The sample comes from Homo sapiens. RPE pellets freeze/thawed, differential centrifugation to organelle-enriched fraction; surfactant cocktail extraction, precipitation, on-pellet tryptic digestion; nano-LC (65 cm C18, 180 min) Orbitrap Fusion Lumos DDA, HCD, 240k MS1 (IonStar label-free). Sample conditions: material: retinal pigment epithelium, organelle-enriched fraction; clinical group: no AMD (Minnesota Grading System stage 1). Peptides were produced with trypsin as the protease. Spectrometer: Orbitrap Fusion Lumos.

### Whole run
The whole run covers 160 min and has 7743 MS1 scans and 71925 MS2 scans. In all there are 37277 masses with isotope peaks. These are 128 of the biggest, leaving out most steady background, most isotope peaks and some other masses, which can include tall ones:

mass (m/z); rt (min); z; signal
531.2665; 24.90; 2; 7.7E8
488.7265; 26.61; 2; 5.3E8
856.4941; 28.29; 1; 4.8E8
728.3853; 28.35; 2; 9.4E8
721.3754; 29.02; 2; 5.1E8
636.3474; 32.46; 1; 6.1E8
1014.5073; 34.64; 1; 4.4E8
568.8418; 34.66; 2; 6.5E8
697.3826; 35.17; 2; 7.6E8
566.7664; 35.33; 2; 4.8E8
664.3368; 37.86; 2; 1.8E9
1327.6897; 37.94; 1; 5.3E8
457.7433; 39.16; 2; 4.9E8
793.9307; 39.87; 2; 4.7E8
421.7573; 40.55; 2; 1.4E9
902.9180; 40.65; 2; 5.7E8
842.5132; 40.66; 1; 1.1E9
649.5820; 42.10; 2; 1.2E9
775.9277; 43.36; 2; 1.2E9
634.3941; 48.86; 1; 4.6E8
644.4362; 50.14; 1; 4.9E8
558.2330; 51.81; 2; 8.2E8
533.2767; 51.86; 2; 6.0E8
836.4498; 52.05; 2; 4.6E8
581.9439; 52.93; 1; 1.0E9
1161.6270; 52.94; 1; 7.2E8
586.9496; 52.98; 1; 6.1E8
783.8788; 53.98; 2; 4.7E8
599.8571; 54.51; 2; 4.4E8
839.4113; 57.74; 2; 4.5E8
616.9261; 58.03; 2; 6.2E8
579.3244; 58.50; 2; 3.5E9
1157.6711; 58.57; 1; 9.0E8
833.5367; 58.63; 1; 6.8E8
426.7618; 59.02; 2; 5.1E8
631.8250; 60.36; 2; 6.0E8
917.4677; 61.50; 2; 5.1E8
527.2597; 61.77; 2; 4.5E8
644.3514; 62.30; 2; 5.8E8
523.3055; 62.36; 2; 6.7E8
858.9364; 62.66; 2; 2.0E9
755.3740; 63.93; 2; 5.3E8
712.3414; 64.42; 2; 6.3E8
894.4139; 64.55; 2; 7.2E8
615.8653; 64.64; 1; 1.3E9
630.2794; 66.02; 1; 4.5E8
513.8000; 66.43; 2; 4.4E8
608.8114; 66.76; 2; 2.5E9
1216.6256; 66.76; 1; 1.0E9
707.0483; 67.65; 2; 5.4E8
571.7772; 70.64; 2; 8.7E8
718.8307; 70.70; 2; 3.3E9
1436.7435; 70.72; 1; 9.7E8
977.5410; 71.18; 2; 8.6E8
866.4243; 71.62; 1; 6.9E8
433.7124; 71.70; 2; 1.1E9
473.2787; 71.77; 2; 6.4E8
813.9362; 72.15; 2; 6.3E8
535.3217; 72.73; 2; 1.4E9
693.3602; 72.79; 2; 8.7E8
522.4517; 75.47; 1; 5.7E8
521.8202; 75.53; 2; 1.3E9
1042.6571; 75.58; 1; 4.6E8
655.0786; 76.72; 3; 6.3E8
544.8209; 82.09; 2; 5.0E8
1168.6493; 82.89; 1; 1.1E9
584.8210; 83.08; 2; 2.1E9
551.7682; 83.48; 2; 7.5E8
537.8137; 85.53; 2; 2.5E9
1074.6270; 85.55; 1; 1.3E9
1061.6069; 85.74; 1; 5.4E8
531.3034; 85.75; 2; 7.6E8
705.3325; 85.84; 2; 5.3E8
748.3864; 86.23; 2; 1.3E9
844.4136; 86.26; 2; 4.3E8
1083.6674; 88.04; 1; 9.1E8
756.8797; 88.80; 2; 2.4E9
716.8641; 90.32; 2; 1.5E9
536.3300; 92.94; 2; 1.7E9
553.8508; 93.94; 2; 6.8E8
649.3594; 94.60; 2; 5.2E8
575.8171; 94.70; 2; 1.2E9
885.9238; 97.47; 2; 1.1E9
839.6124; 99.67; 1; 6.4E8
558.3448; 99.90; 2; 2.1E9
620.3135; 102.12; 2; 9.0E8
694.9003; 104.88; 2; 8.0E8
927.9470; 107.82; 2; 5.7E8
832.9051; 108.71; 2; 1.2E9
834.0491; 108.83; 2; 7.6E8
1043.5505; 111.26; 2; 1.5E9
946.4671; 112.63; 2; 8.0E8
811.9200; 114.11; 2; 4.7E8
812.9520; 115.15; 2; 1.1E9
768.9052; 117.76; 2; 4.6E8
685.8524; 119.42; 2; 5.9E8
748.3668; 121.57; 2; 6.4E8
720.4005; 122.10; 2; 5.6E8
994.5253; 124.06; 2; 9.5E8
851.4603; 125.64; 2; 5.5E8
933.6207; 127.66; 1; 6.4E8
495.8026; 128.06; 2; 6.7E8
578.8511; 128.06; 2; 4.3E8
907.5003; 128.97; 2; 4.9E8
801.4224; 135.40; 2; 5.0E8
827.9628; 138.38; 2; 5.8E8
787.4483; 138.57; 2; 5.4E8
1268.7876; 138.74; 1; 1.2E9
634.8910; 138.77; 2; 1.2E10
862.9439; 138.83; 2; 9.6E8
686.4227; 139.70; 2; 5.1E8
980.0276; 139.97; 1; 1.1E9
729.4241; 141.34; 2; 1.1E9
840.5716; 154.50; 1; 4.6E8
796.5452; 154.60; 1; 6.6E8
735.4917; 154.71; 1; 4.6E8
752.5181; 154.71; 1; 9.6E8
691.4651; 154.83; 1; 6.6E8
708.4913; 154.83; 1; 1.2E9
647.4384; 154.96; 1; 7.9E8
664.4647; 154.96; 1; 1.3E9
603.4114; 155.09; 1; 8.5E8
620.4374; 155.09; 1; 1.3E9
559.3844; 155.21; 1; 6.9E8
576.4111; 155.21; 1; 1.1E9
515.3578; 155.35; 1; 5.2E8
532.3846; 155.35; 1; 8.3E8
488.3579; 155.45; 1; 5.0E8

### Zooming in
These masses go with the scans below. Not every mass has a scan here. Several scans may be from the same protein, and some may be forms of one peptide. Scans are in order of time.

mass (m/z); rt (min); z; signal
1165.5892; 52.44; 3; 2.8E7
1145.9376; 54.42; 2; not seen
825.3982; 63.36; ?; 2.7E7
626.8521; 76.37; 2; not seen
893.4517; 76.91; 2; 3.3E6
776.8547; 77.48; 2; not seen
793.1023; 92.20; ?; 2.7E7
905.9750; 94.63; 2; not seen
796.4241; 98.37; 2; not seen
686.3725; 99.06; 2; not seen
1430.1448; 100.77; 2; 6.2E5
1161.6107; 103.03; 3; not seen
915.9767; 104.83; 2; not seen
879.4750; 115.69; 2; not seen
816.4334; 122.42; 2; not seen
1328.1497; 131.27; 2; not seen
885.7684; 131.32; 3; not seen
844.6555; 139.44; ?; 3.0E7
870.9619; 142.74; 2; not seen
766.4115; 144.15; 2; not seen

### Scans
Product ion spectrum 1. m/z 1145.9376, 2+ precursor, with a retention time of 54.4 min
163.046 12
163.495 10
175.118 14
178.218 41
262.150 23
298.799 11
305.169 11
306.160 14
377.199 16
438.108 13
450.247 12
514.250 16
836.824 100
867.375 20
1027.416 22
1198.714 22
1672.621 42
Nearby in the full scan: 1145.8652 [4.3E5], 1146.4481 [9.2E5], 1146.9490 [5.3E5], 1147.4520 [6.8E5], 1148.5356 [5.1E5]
Suggested sequence: [+42.0106]-AEGGFDPC[+57.0215]EC[+57.0215]VC[+57.0215]SHEHAMR [90%]
Source protein: Small integral membrane protein 14 (SMIM14, Q96QK8)
Ions assigned:
163.046 12 none
163.495 10 none
175.118 14 y1
178.218 41 none
262.150 23 none
298.799 11 none
305.169 11 none
306.160 14 y2
377.199 16 y3
438.108 13 none
450.247 12 none
514.250 16 y4
836.824 100 y13²⁺
867.375 20 y7
1027.416 22 y8
1198.714 22 none
1672.621 42 y13

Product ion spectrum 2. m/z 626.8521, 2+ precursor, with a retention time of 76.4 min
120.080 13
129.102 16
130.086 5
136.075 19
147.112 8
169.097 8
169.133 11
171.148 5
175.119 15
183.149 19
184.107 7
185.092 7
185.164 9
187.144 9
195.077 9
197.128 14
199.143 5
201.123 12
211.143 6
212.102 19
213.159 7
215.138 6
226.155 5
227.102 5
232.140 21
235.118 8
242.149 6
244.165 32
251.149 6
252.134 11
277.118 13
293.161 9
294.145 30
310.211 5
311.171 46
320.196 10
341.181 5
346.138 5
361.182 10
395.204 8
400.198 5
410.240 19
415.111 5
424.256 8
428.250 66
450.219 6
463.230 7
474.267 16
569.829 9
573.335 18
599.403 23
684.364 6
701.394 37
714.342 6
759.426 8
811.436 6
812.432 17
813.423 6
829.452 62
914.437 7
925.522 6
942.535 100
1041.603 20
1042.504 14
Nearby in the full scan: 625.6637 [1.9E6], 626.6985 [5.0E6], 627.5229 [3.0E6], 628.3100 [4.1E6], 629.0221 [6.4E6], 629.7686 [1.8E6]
Suggested sequence: NPVLQQVLEGR [99%]
Source protein: Gasdermin-E (GSDME, O60443)
Ions assigned:
120.080 13 none
129.102 16 none
130.086 5 none
136.075 19 none
147.112 8 none
169.097 8 none
169.133 11 internal PV-CO
171.148 5 none
175.119 15 y1
183.149 19 none
184.107 7 a2
185.092 7 none
185.164 9 internal VL-CO
187.144 9 none
195.077 9 b2-NH3
197.128 14 internal PV
199.143 5 none
201.123 12 none
211.143 6 none
212.102 19 b2
213.159 7 internal VL
215.138 6 none
226.155 5 none
227.102 5 none
232.140 21 y2
235.118 8 none
242.149 6 internal LQ
244.165 32 none
251.149 6 none
252.134 11 none
277.118 13 none
293.161 9 b3-H2O
294.145 30 b3-NH3
310.211 5 internal PVL
311.171 46 b3
320.196 10 none
341.181 5 none
346.138 5 none
361.182 10 y3
395.204 8 none
400.198 5 none
410.240 19 none
415.111 5 none
424.256 8 b4
428.250 66 none
450.219 6 none
463.230 7 none
474.267 16 y4
569.829 9 y10²⁺
573.335 18 y5
599.403 23 none
684.364 6 y6-NH3
701.394 37 y6
714.342 6 none
759.426 8 none
811.436 6 y7-H2O
812.432 17 y7-NH3
813.423 6 none
829.452 62 y7
914.437 7 none
925.522 6 none
942.535 100 y8
1041.603 20 y9
1042.504 14 none

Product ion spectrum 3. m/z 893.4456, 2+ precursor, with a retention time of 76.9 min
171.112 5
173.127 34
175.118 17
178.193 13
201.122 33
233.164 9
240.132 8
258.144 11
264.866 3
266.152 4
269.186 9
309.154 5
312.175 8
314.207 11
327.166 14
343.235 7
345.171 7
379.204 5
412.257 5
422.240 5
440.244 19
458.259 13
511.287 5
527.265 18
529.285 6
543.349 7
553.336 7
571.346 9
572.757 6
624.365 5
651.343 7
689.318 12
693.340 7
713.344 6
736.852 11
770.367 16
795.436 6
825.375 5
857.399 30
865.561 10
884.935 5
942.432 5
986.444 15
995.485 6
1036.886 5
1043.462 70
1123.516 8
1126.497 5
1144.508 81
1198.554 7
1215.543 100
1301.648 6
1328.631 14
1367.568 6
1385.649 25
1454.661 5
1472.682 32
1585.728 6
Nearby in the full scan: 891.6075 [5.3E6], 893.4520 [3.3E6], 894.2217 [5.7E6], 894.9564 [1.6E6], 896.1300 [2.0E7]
Suggested sequence: SLLSGLATGESGWSQHR [99%]
Source protein: WD repeat-containing protein 91 (WDR91, A4D1P6)
Ions assigned:
171.112 5 internal GL
173.127 34 a2
175.118 17 y1
178.193 13 none
201.122 33 b2
233.164 9 none
240.132 8 internal LSG-H2O
258.144 11 internal LSG
264.866 3 none
266.152 4 none
269.186 9 none
309.154 5 none
312.175 8 y2
314.207 11 b3
327.166 14 none
343.235 7 none
345.171 7 none
379.204 5 none
412.257 5 none
422.240 5 none
440.244 19 none
458.259 13 b5
511.287 5 none
527.265 18 y4
529.285 6 none
543.349 7 a6
553.336 7 b6-H2O
571.346 9 b6
572.757 6 y10²⁺
624.365 5 b7-H2O
651.343 7 none
689.318 12 none
693.340 7 none
713.344 6 y5
736.852 11 y14²⁺
770.367 16 y6
795.436 6 none
825.375 5 none
857.399 30 y7
865.561 10 none
884.935 5 prec-NH3²⁺
942.432 5 none
986.444 15 y8
995.485 6 none
1036.886 5 none
1043.462 70 y9
1123.516 8 none
1126.497 5 y10-H2O
1144.508 81 y10
1198.554 7 none
1215.543 100 y11
1301.648 6 none
1328.631 14 y12
1367.568 6 none
1385.649 25 y13
1454.661 5 y14-H2O
1472.682 32 y14
1585.728 6 none

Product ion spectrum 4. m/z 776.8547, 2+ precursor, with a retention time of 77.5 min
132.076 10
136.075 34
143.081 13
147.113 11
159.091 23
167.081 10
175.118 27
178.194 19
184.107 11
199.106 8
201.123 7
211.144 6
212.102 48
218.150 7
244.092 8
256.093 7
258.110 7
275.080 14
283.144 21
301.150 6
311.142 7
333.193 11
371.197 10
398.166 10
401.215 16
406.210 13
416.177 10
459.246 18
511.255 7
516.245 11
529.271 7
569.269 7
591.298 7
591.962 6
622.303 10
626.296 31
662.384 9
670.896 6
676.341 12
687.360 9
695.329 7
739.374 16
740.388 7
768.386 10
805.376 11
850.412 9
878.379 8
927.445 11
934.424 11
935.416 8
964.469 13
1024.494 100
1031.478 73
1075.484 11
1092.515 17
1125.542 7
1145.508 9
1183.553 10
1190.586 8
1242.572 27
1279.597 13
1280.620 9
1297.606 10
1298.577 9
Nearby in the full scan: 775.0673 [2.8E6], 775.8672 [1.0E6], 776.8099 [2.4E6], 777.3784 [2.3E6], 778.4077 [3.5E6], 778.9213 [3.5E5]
Suggested sequence: YFPNPEEFQPER [99%]
Source protein: Cytochrome P450 4V2 (CYP4V2, Q6ZWL3)
Ions assigned:
132.076 10 none
136.075 34 imm Y
143.081 13 none
147.113 11 none
159.091 23 none
167.081 10 none
175.118 27 y1
178.194 19 none
184.107 11 none
199.106 8 none
201.123 7 none
211.144 6 none
212.102 48 none
218.150 7 none
244.092 8 none
256.093 7 none
258.110 7 none
275.080 14 none
283.144 21 a2
301.150 6 none
311.142 7 b2
333.193 11 none
371.197 10 none
398.166 10 none
401.215 16 y3
406.210 13 none
416.177 10 none
459.246 18 none
511.255 7 y4-H2O
516.245 11 y8²⁺
529.271 7 y4
569.269 7 none
591.298 7 none
591.962 6 none
622.303 10 none
626.296 31 none
662.384 9 none
670.896 6 none
676.341 12 y5
687.360 9 none
695.329 7 y11²⁺
739.374 16 none
740.388 7 none
768.386 10 none
805.376 11 y6
850.412 9 none
878.379 8 none
927.445 11 none
934.424 11 y7
935.416 8 none
964.469 13 none
1024.494 100 none
1031.478 73 y8
1075.484 11 none
1092.515 17 none
1125.542 7 none
1145.508 9 y9
1183.553 10 none
1190.586 8 none
1242.572 27 y10
1279.597 13 none
1280.620 9 none
1297.606 10 none
1298.577 9 none
Likely co-fragmented peptide: AALDGTPGMIGYGMAK (2+, m/z 776.88): 143.081 (b2) | 147.113 (y1) | 218.150 (y2) | 406.210 (y4) | 626.296 (y6) | 739.374 (y7) | 927.445 (y9) | 1024.494 (y10) | 1125.542 (y11)

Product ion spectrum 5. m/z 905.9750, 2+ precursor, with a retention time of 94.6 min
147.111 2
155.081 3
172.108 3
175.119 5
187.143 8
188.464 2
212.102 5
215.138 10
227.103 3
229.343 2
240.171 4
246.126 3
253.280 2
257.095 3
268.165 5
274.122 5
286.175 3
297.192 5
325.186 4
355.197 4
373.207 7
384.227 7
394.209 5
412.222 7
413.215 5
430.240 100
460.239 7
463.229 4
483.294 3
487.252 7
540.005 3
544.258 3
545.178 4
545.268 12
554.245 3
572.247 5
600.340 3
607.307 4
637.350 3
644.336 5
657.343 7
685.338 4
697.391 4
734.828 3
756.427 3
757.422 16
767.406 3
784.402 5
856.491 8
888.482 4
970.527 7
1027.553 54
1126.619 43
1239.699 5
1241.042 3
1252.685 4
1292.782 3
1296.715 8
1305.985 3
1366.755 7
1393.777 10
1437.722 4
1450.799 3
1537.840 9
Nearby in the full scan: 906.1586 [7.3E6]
Suggested sequence: LC[+57.0215]SGPGIVGNVLVDPSAR [99%]
Source protein: Mannose-1-phosphate guanylyltransferase catalytic subunit beta (GMPPB, Q9Y5P6)
Ions assigned:
147.111 2 none
155.081 3 internal GP
172.108 3 none
175.119 5 y1
187.143 8 none
188.464 2 none
212.102 5 internal GPG
215.138 10 none
227.103 3 none
229.343 2 none
240.171 4 none
246.126 3 a2
253.280 2 none
257.095 3 none
268.165 5 internal PGI
274.122 5 b2
286.175 3 none
297.192 5 none
325.186 4 internal GPGI
355.197 4 none
373.207 7 none
384.227 7 none
394.209 5 none
412.222 7 none
413.215 5 y4-NH3
430.240 100 y4
460.239 7 none
463.229 4 none
483.294 3 none
487.252 7 none
540.005 3 none
544.258 3 a6
545.178 4 none
545.268 12 y5
554.245 3 b6-H2O
572.247 5 b6
600.340 3 none
607.307 4 none
637.350 3 none
644.336 5 y6
657.343 7 a7
685.338 4 b7
697.391 4 y14²⁺
734.828 3 none
756.427 3 none
757.422 16 y7
767.406 3 none
784.402 5 b8
856.491 8 y8
888.482 4 none
970.527 7 y9
1027.553 54 y10
1126.619 43 y11
1239.699 5 y12
1241.042 3 none
1252.685 4 none
1292.782 3 none
1296.715 8 y13
1305.985 3 none
1366.755 7 none
1393.777 10 y14
1437.722 4 none
1450.799 3 y15
1537.840 9 y16

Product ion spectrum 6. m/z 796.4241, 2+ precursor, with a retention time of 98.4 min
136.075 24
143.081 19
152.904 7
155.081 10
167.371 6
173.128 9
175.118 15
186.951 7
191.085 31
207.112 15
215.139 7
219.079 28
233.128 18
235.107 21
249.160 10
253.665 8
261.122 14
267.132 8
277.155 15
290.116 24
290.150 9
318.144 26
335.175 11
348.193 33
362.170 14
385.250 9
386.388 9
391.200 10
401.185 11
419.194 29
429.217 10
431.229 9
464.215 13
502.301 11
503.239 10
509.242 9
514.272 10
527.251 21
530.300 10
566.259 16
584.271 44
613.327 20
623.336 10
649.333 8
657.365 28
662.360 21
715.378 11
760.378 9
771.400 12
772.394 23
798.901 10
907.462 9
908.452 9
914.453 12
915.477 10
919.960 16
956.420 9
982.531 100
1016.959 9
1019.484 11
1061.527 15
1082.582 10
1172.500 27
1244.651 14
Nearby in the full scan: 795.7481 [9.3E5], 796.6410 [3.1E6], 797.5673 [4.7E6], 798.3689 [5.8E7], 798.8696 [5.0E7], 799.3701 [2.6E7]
Suggested sequence: AYLYVPLN[+0.9840]GSQPIR [98%]
Source protein: Protein FAM221A (FAM221A, A4D161)
Ions assigned:
136.075 24 imm Y
143.081 19 none
152.904 7 none
155.081 10 none
167.371 6 none
173.128 9 none
175.118 15 y1
186.951 7 none
191.085 31 none
207.112 15 a2
215.139 7 none
219.079 28 none
233.128 18 none
235.107 21 b2
249.160 10 none
253.665 8 none
261.122 14 none
267.132 8 none
277.155 15 none
290.116 24 none
290.150 9 none
318.144 26 none
335.175 11 none
348.193 33 b3
362.170 14 none
385.250 9 y3
386.388 9 none
391.200 10 none
401.185 11 none
419.194 29 none
429.217 10 none
431.229 9 none
464.215 13 none
502.301 11 none
503.239 10 none
509.242 9 none
514.272 10 none
527.251 21 none
530.300 10 none
566.259 16 none
584.271 44 none
613.327 20 none
623.336 10 none
649.333 8 none
657.365 28 y6
662.360 21 none
715.378 11 none
760.378 9 none
771.400 12 none
772.394 23 y7
798.901 10 none
907.462 9 none
908.452 9 none
914.453 12 none
915.477 10 none
919.960 16 none
956.420 9 none
982.531 100 y9
1016.959 9 none
1019.484 11 none
1061.527 15 b10-H2O
1082.582 10 none
1172.500 27 none
1244.651 14 y11

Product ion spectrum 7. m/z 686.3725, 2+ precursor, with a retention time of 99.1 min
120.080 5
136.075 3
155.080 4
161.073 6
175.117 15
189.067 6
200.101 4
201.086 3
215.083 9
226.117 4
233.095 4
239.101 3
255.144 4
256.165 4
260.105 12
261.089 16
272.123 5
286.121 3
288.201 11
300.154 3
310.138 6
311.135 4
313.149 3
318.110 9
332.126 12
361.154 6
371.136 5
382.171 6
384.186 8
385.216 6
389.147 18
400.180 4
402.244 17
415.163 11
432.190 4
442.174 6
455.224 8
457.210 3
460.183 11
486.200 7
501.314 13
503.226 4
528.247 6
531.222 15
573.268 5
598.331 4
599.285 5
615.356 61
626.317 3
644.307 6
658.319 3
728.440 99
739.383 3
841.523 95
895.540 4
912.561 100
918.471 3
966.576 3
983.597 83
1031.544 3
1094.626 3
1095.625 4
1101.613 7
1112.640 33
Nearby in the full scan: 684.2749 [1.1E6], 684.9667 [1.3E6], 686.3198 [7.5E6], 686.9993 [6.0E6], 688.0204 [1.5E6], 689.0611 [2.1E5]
Suggested sequence: AGMEAALLNVNLR [99%]
Source protein: Long-chain fatty acid transport protein 1 (SLC27A1, Q6PCB7)
Ions assigned:
120.080 5 none
136.075 3 none
155.080 4 none
161.073 6 internal GM-CO
175.117 15 y1
189.067 6 internal GM
200.101 4 none
201.086 3 internal EA
215.083 9 none
226.117 4 none
233.095 4 internal ME-CO
239.101 3 none
255.144 4 none
256.165 4 internal AAL
260.105 12 b3
261.089 16 internal ME
272.123 5 internal EAA
286.121 3 none
288.201 11 y2
300.154 3 none
310.138 6 none
311.135 4 none
313.149 3 none
318.110 9 internal GME
332.126 12 internal MEA
361.154 6 a4
371.136 5 b4-H2O
382.171 6 none
384.186 8 none
385.216 6 y3-NH3
389.147 18 b4
400.180 4 none
402.244 17 y3
415.163 11 none
432.190 4 a5
442.174 6 b5-H2O
455.224 8 none
457.210 3 none
460.183 11 b5
486.200 7 none
501.314 13 y4
503.226 4 a6
528.247 6 none
531.222 15 b6
573.268 5 none
598.331 4 y5-NH3
599.285 5 none
615.356 61 y5
626.317 3 none
644.307 6 b7
658.319 3 none
728.440 99 y6
739.383 3 b8-H2O
841.523 95 y7
895.540 4 y8-NH3
912.561 100 y8
918.471 3 none
966.576 3 y9-NH3
983.597 83 y9
1031.544 3 none
1094.626 3 y10-H2O
1095.625 4 y10-H2O iso1
1101.613 7 none
1112.640 33 y10

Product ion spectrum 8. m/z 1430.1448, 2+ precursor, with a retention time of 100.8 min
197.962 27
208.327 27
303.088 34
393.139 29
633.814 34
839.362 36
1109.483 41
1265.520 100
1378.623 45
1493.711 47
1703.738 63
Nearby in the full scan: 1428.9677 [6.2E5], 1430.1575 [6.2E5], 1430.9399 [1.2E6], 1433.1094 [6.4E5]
Suggested sequence: TDLEAIPQQC[+57.0215]PIDLPC[+57.0215]QVTGC[+57.0215]QC[+57.0215]R [60%]; other [40%]
Source protein: Protein FAM221A (FAM221A, A4D161), if the peptide is right
Ions assigned:
197.962 27 none
208.327 27 none
303.088 34 none
393.139 29 none
633.814 34 none
839.362 36 none
1109.483 41 none
1265.520 100 y10
1378.623 45 y11
1493.711 47 none
1703.738 63 y14

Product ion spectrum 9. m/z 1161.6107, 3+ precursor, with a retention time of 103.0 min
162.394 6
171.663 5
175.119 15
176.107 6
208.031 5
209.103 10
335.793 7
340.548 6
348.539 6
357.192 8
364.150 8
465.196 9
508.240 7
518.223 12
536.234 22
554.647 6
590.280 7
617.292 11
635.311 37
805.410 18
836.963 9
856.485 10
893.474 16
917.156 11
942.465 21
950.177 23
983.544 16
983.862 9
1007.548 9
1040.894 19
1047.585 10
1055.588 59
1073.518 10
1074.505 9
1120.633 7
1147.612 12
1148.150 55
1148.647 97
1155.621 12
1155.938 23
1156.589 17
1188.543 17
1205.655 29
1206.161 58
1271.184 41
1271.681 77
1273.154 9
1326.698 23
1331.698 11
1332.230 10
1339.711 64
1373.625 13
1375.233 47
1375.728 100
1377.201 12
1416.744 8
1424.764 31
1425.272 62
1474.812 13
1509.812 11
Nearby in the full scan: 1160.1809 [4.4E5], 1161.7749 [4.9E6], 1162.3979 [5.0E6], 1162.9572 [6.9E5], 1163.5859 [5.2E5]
Suggested sequence: FTDTAVVAHMDGKPNLIFQVANTRPSPLTSVR [90%]
Source protein: Inward rectifier potassium channel 13 (KCNJ13, O60928)
Ions assigned:
162.394 6 none
171.663 5 none
175.119 15 y1
176.107 6 none
208.031 5 none
209.103 10 internal AH
335.793 7 none
340.548 6 none
348.539 6 none
357.192 8 none
364.150 8 b3
465.196 9 b4
508.240 7 a5
518.223 12 b5-H2O
536.234 22 b5
554.647 6 none
590.280 7 none
617.292 11 b6-H2O
635.311 37 b6
805.410 18 b8
836.963 9 y15²⁺
856.485 10 y8
893.474 16 none
917.156 11 none
942.465 21 b9
950.177 23 none
983.544 16 none
983.862 9 none
1007.548 9 none
1040.894 19 none
1047.585 10 none
1055.588 59 y19²⁺
1073.518 10 b10
1074.505 9 none
1120.633 7 none
1147.612 12 none
1148.150 55 y21²⁺
1148.647 97 y21²⁺ iso1
1155.621 12 prec-H2O³⁺
1155.938 23 prec-NH3³⁺
1156.589 17 none
1188.543 17 b11
1205.655 29 y22²⁺
1206.161 58 y22²⁺ iso1
1271.184 41 y23²⁺
1271.681 77 y23²⁺ iso1
1273.154 9 none
1326.698 23 none
1331.698 11 none
1332.230 10 none
1339.711 64 y24²⁺
1373.625 13 none
1375.233 47 y25²⁺
1375.728 100 y25²⁺ iso1
1377.201 12 none
1416.744 8 none
1424.764 31 y26²⁺
1425.272 62 y26²⁺ iso1
1474.812 13 none
1509.812 11 y28²⁺

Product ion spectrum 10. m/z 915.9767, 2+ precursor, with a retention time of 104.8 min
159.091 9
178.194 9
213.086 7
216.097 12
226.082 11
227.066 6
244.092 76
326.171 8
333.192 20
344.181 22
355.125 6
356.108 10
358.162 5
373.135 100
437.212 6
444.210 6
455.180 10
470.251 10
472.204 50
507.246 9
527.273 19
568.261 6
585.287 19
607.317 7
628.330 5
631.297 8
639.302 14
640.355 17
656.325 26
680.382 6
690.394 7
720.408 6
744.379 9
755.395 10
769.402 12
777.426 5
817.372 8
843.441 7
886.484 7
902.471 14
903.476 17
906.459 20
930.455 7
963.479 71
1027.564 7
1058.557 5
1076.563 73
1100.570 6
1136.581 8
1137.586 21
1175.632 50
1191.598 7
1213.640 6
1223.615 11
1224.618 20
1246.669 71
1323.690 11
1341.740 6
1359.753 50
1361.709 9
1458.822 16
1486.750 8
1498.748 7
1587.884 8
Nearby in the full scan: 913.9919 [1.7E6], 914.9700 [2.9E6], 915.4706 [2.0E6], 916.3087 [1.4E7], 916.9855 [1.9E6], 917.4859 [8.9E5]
Suggested sequence: NEEVLAVLGHELGHWK [99%]
Source protein: CAAX prenyl protease 1 homolog (ZMPSTE24, O75844)
Ions assigned:
159.091 9 imm W
178.194 9 none
213.086 7 none
216.097 12 a2
226.082 11 b2-H2O
227.066 6 b2-NH3
244.092 76 b2
326.171 8 none
333.192 20 y2
344.181 22 none
355.125 6 b3-H2O
356.108 10 b3-NH3
358.162 5 internal EEV
373.135 100 b3
437.212 6 internal LGHE
444.210 6 a4
455.180 10 b4-NH3
470.251 10 y3
472.204 50 b4
507.246 9 none
527.273 19 y4
568.261 6 b5-NH3
585.287 19 b5
607.317 7 none
628.330 5 a6
631.297 8 none
639.302 14 b6-NH3
640.355 17 y5
656.325 26 b6
680.382 6 y12²⁺
690.394 7 none
720.408 6 none
744.379 9 none
755.395 10 b7
769.402 12 y6
777.426 5 none
817.372 8 none
843.441 7 none
886.484 7 none
902.471 14 none
903.476 17 none
906.459 20 y7
930.455 7 none
963.479 71 y8
1027.564 7 none
1058.557 5 y9-H2O
1076.563 73 y9
1100.570 6 none
1136.581 8 none
1137.586 21 none
1175.632 50 y10
1191.598 7 b11
1213.640 6 none
1223.615 11 none
1224.618 20 none
1246.669 71 y11
1323.690 11 none
1341.740 6 y12-H2O
1359.753 50 y12
1361.709 9 b13
1458.822 16 y13
1486.750 8 none
1498.748 7 none
1587.884 8 none

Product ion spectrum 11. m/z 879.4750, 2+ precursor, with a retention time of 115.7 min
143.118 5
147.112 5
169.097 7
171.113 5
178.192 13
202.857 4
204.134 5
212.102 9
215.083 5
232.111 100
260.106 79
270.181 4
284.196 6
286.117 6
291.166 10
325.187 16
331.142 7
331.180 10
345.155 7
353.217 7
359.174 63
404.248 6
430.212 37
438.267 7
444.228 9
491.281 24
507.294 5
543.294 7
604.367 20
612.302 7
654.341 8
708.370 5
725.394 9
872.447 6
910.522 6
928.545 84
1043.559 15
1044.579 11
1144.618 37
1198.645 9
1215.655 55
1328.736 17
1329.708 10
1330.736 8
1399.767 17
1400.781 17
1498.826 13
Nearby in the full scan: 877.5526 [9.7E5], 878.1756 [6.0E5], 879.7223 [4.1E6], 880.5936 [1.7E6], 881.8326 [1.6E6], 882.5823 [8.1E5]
Suggested sequence: C[+57.0215]VVALATDPNILSLSGK [99%]
Source protein: Dehydrogenase/reductase SDR family member 1 (DHRS1, Q96LJ7)
Ions assigned:
143.118 5 internal VA-CO
147.112 5 y1
169.097 7 none
171.113 5 internal VA
178.192 13 none
202.857 4 none
204.134 5 y2
212.102 9 internal PN
215.083 5 none
232.111 100 a2
260.106 79 b2
270.181 4 internal VVA
284.196 6 internal VAL
286.117 6 none
291.166 10 y3
325.187 16 internal PNI
331.142 7 none
331.180 10 a3
345.155 7 none
353.217 7 none
359.174 63 b3
404.248 6 y4
430.212 37 b4
438.267 7 internal PNIL
444.228 9 none
491.281 24 y5
507.294 5 none
543.294 7 b5
604.367 20 y6
612.302 7 none
654.341 8 none
708.370 5 none
725.394 9 none
872.447 6 none
910.522 6 none
928.545 84 y9
1043.559 15 none
1044.579 11 none
1144.618 37 y11
1198.645 9 none
1215.655 55 y12
1328.736 17 y13
1329.708 10 none
1330.736 8 none
1399.767 17 y14
1400.781 17 y14 iso1
1498.826 13 none

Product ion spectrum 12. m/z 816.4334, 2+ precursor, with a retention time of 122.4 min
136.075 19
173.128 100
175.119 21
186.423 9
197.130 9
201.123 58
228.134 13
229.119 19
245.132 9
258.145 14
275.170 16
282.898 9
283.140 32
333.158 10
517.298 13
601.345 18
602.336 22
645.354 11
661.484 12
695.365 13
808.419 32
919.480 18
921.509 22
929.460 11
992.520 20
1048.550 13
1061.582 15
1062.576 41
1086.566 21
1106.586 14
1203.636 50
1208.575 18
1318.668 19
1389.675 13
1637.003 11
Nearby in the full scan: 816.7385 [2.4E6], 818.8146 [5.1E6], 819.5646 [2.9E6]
Suggested sequence: SLLDPNAIYQELQK [99%]
Source protein: Long-chain fatty acid transport protein 1 (SLC27A1, Q6PCB7)
Ions assigned:
136.075 19 imm Y
173.128 100 a2
175.119 21 none
186.423 9 none
197.130 9 none
201.123 58 b2
228.134 13 none
229.119 19 internal LD
245.132 9 none
258.145 14 y2-NH3
275.170 16 y2
282.898 9 none
283.140 32 internal PNA
333.158 10 none
517.298 13 y4
601.345 18 none
602.336 22 none
645.354 11 y5
661.484 12 none
695.365 13 none
808.419 32 y6
919.480 18 none
921.509 22 y7
929.460 11 none
992.520 20 none
1048.550 13 none
1061.582 15 none
1062.576 41 none
1086.566 21 none
1106.586 14 y9
1203.636 50 y10
1208.575 18 none
1318.668 19 y11
1389.675 13 none
1637.003 11 none

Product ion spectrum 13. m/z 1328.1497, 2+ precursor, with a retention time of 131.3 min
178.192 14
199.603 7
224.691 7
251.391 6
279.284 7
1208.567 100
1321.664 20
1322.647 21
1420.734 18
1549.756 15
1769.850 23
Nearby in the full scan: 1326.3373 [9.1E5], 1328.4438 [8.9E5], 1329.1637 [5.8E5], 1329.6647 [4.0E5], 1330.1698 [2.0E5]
Suggested sequence: TIIDNTDLGYEVLPINTQYEGMR [60%]; other [40%]
Source protein: Mitochondrial outer membrane protein SLC25A46 (SLC25A46, Q96AG3), if the peptide is right
Ions assigned:
178.192 14 none
199.603 7 none
224.691 7 none
251.391 6 none
279.284 7 none
1208.567 100 y10
1321.664 20 y11
1322.647 21 none
1420.734 18 y12
1549.756 15 y13
1769.850 23 y15

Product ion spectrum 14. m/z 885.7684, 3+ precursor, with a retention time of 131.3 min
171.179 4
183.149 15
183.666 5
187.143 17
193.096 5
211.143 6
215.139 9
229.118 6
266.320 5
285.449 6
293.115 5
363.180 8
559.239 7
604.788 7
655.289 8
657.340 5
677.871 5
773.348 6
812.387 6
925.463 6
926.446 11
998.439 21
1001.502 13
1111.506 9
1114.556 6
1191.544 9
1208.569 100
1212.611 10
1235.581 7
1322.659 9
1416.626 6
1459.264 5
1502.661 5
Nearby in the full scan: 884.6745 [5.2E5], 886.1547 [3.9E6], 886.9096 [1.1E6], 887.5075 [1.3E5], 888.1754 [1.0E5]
Suggested sequence: TIIDNTDLGYEVLPINTQYEGMR [90%]
Source protein: Mitochondrial outer membrane protein SLC25A46 (SLC25A46, Q96AG3)
Ions assigned:
171.179 4 none
183.149 15 internal LP-CO
183.666 5 none
187.143 17 a2
193.096 5 none
211.143 6 internal LP
215.139 9 b2
229.118 6 internal ID
266.320 5 none
285.449 6 none
293.115 5 internal YE
363.180 8 y3
559.239 7 none
604.788 7 y10²⁺
655.289 8 y5
657.340 5 none
677.871 5 none
773.348 6 none
812.387 6 none
925.463 6 b9-H2O
926.446 11 b9-NH3
998.439 21 y8
1001.502 13 none
1111.506 9 y9
1114.556 6 none
1191.544 9 y10-NH3
1208.569 100 y10
1212.611 10 none
1235.581 7 b11
1322.659 9 none
1416.626 6 none
1459.264 5 none
1502.661 5 none

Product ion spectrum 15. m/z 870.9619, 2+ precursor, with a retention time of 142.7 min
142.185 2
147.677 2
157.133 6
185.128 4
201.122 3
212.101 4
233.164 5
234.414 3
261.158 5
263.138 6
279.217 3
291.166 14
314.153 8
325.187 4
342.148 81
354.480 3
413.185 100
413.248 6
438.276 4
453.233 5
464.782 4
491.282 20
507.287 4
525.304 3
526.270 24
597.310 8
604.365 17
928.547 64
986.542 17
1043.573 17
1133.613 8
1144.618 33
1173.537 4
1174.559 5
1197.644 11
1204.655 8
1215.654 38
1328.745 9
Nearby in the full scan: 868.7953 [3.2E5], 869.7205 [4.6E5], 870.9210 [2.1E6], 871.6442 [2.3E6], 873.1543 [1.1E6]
Compared with scan 11, this peptide measures about 17.03 Da lighter. Shared peaks include scan 11's y3, y5, y6, y9, y11, y12 and y13. Moved by the same mass: that scan's b3 to 342.148, b4 to 413.185, b5 to 526.270.
Suggested sequence: C[+39.9949]VVALATDPNILSLSGK [70%]; other [30%]
Source protein: Dehydrogenase/reductase SDR family member 1 (DHRS1, Q96LJ7), if the peptide is right
Ions assigned:
142.185 2 none
147.677 2 none
157.133 6 internal AL-CO
185.128 4 internal AL
201.122 3 internal LS
212.101 4 internal PN
233.164 5 none
234.414 3 none
261.158 5 none
263.138 6 none
279.217 3 none
291.166 14 y3
314.153 8 a3
325.187 4 internal PNI
342.148 81 b3
354.480 3 none
413.185 100 b4
413.248 6 none
438.276 4 none
453.233 5 none
464.782 4 none
491.282 20 y5
507.287 4 none
525.304 3 internal PNILS
526.270 24 b5
597.310 8 b6
604.365 17 y6
928.547 64 y9
986.542 17 none
1043.573 17 y10
1133.613 8 none
1144.618 33 y11
1173.537 4 none
1174.559 5 none
1197.644 11 y12-H2O
1204.655 8 none
1215.654 38 y12
1328.745 9 y13

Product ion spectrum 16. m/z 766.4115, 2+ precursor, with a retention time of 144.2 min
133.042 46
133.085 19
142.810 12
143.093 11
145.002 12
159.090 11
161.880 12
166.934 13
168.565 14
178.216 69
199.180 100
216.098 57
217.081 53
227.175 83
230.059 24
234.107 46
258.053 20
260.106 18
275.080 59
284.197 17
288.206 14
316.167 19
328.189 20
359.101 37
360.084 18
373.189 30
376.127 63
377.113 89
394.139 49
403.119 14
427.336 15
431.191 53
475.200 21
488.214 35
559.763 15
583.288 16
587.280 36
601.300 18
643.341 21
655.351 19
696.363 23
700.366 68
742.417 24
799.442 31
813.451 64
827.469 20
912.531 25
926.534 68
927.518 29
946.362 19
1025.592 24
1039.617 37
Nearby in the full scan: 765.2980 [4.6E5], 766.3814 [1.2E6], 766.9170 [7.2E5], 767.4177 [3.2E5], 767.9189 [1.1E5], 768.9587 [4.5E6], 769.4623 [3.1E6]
Suggested sequence: ILLGPFADVLVC[+57.0215]NT [90%]
Source protein: Protein O-linked-mannose beta-1,4-N-acetylglucosaminyltransferase 2 (POMGNT2, Q8NAT1)
Ions assigned:
133.042 46 imm C(cam)
133.085 19 none
142.810 12 none
143.093 11 none
145.002 12 none
159.090 11 none
161.880 12 none
166.934 13 none
168.565 14 none
178.216 69 none
199.180 100 a2
216.098 57 y2-H2O
217.081 53 y2-NH3
227.175 83 b2
230.059 24 none
234.107 46 y2
258.053 20 none
260.106 18 none
275.080 59 none
284.197 17 internal LLG
288.206 14 none
316.167 19 internal PFA
328.189 20 internal DVL
359.101 37 none
360.084 18 none
373.189 30 internal LVC[+57.0215]
376.127 63 y3-H2O
377.113 89 y3-NH3
394.139 49 y3
403.119 14 none
427.336 15 none
431.191 53 internal PFAD
475.200 21 y4-H2O
488.214 35 none
559.763 15 none
583.288 16 none
587.280 36 none
601.300 18 none
643.341 21 internal PFADVL
655.351 19 none
696.363 23 none
700.366 68 none
742.417 24 none
799.442 31 none
813.451 64 none
827.469 20 b8
912.531 25 none
926.534 68 b9
927.518 29 none
946.362 19 none
1025.592 24 none
1039.617 37 b10

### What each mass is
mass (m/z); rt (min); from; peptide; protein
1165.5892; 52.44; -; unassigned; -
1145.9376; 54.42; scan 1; [+42.0106]-AEGGFDPC[+57.0215]EC[+57.0215]VC[+57.0215]SHEHAMR; SMIM14
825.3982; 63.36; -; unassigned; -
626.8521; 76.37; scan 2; NPVLQQVLEGR; GSDME
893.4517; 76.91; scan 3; SLLSGLATGESGWSQHR; WDR91
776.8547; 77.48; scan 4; YFPNPEEFQPER; CYP4V2
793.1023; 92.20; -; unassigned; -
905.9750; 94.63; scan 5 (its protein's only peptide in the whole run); LC[+57.0215]SGPGIVGNVLVDPSAR; GMPPB (rests on one peptide)
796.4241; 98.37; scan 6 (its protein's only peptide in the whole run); AYLYVPLN[+0.9840]GSQPIR; FAM221A (rests on one peptide)
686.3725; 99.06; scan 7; AGMEAALLNVNLR; SLC27A1
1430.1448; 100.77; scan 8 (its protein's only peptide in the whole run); TDLEAIPQQC[+57.0215]PIDLPC[+57.0215]QVTGC[+57.0215]QC[+57.0215]R (uncertain); FAM221A, if the peptide is right (rests on one peptide)
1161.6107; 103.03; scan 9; FTDTAVVAHMDGKPNLIFQVANTRPSPLTSVR; KCNJ13
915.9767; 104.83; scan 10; NEEVLAVLGHELGHWK; ZMPSTE24
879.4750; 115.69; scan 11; C[+57.0215]VVALATDPNILSLSGK; DHRS1
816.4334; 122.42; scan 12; SLLDPNAIYQELQK; SLC27A1
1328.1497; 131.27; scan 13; TIIDNTDLGYEVLPINTQYEGMR (uncertain); SLC25A46, if the peptide is right
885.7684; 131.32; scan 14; TIIDNTDLGYEVLPINTQYEGMR; SLC25A46
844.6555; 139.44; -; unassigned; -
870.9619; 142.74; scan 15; C[+39.9949]VVALATDPNILSLSGK (uncertain); DHRS1, if the peptide is right
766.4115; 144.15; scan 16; ILLGPFADVLVC[+57.0215]NT; POMGNT2

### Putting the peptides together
- Scans 7 and 12: 2 peptides of Long-chain fatty acid transport protein 1 (SLC27A1, Q6PCB7). These scans cover residues 151-163 and 561-574 of its 646 residues.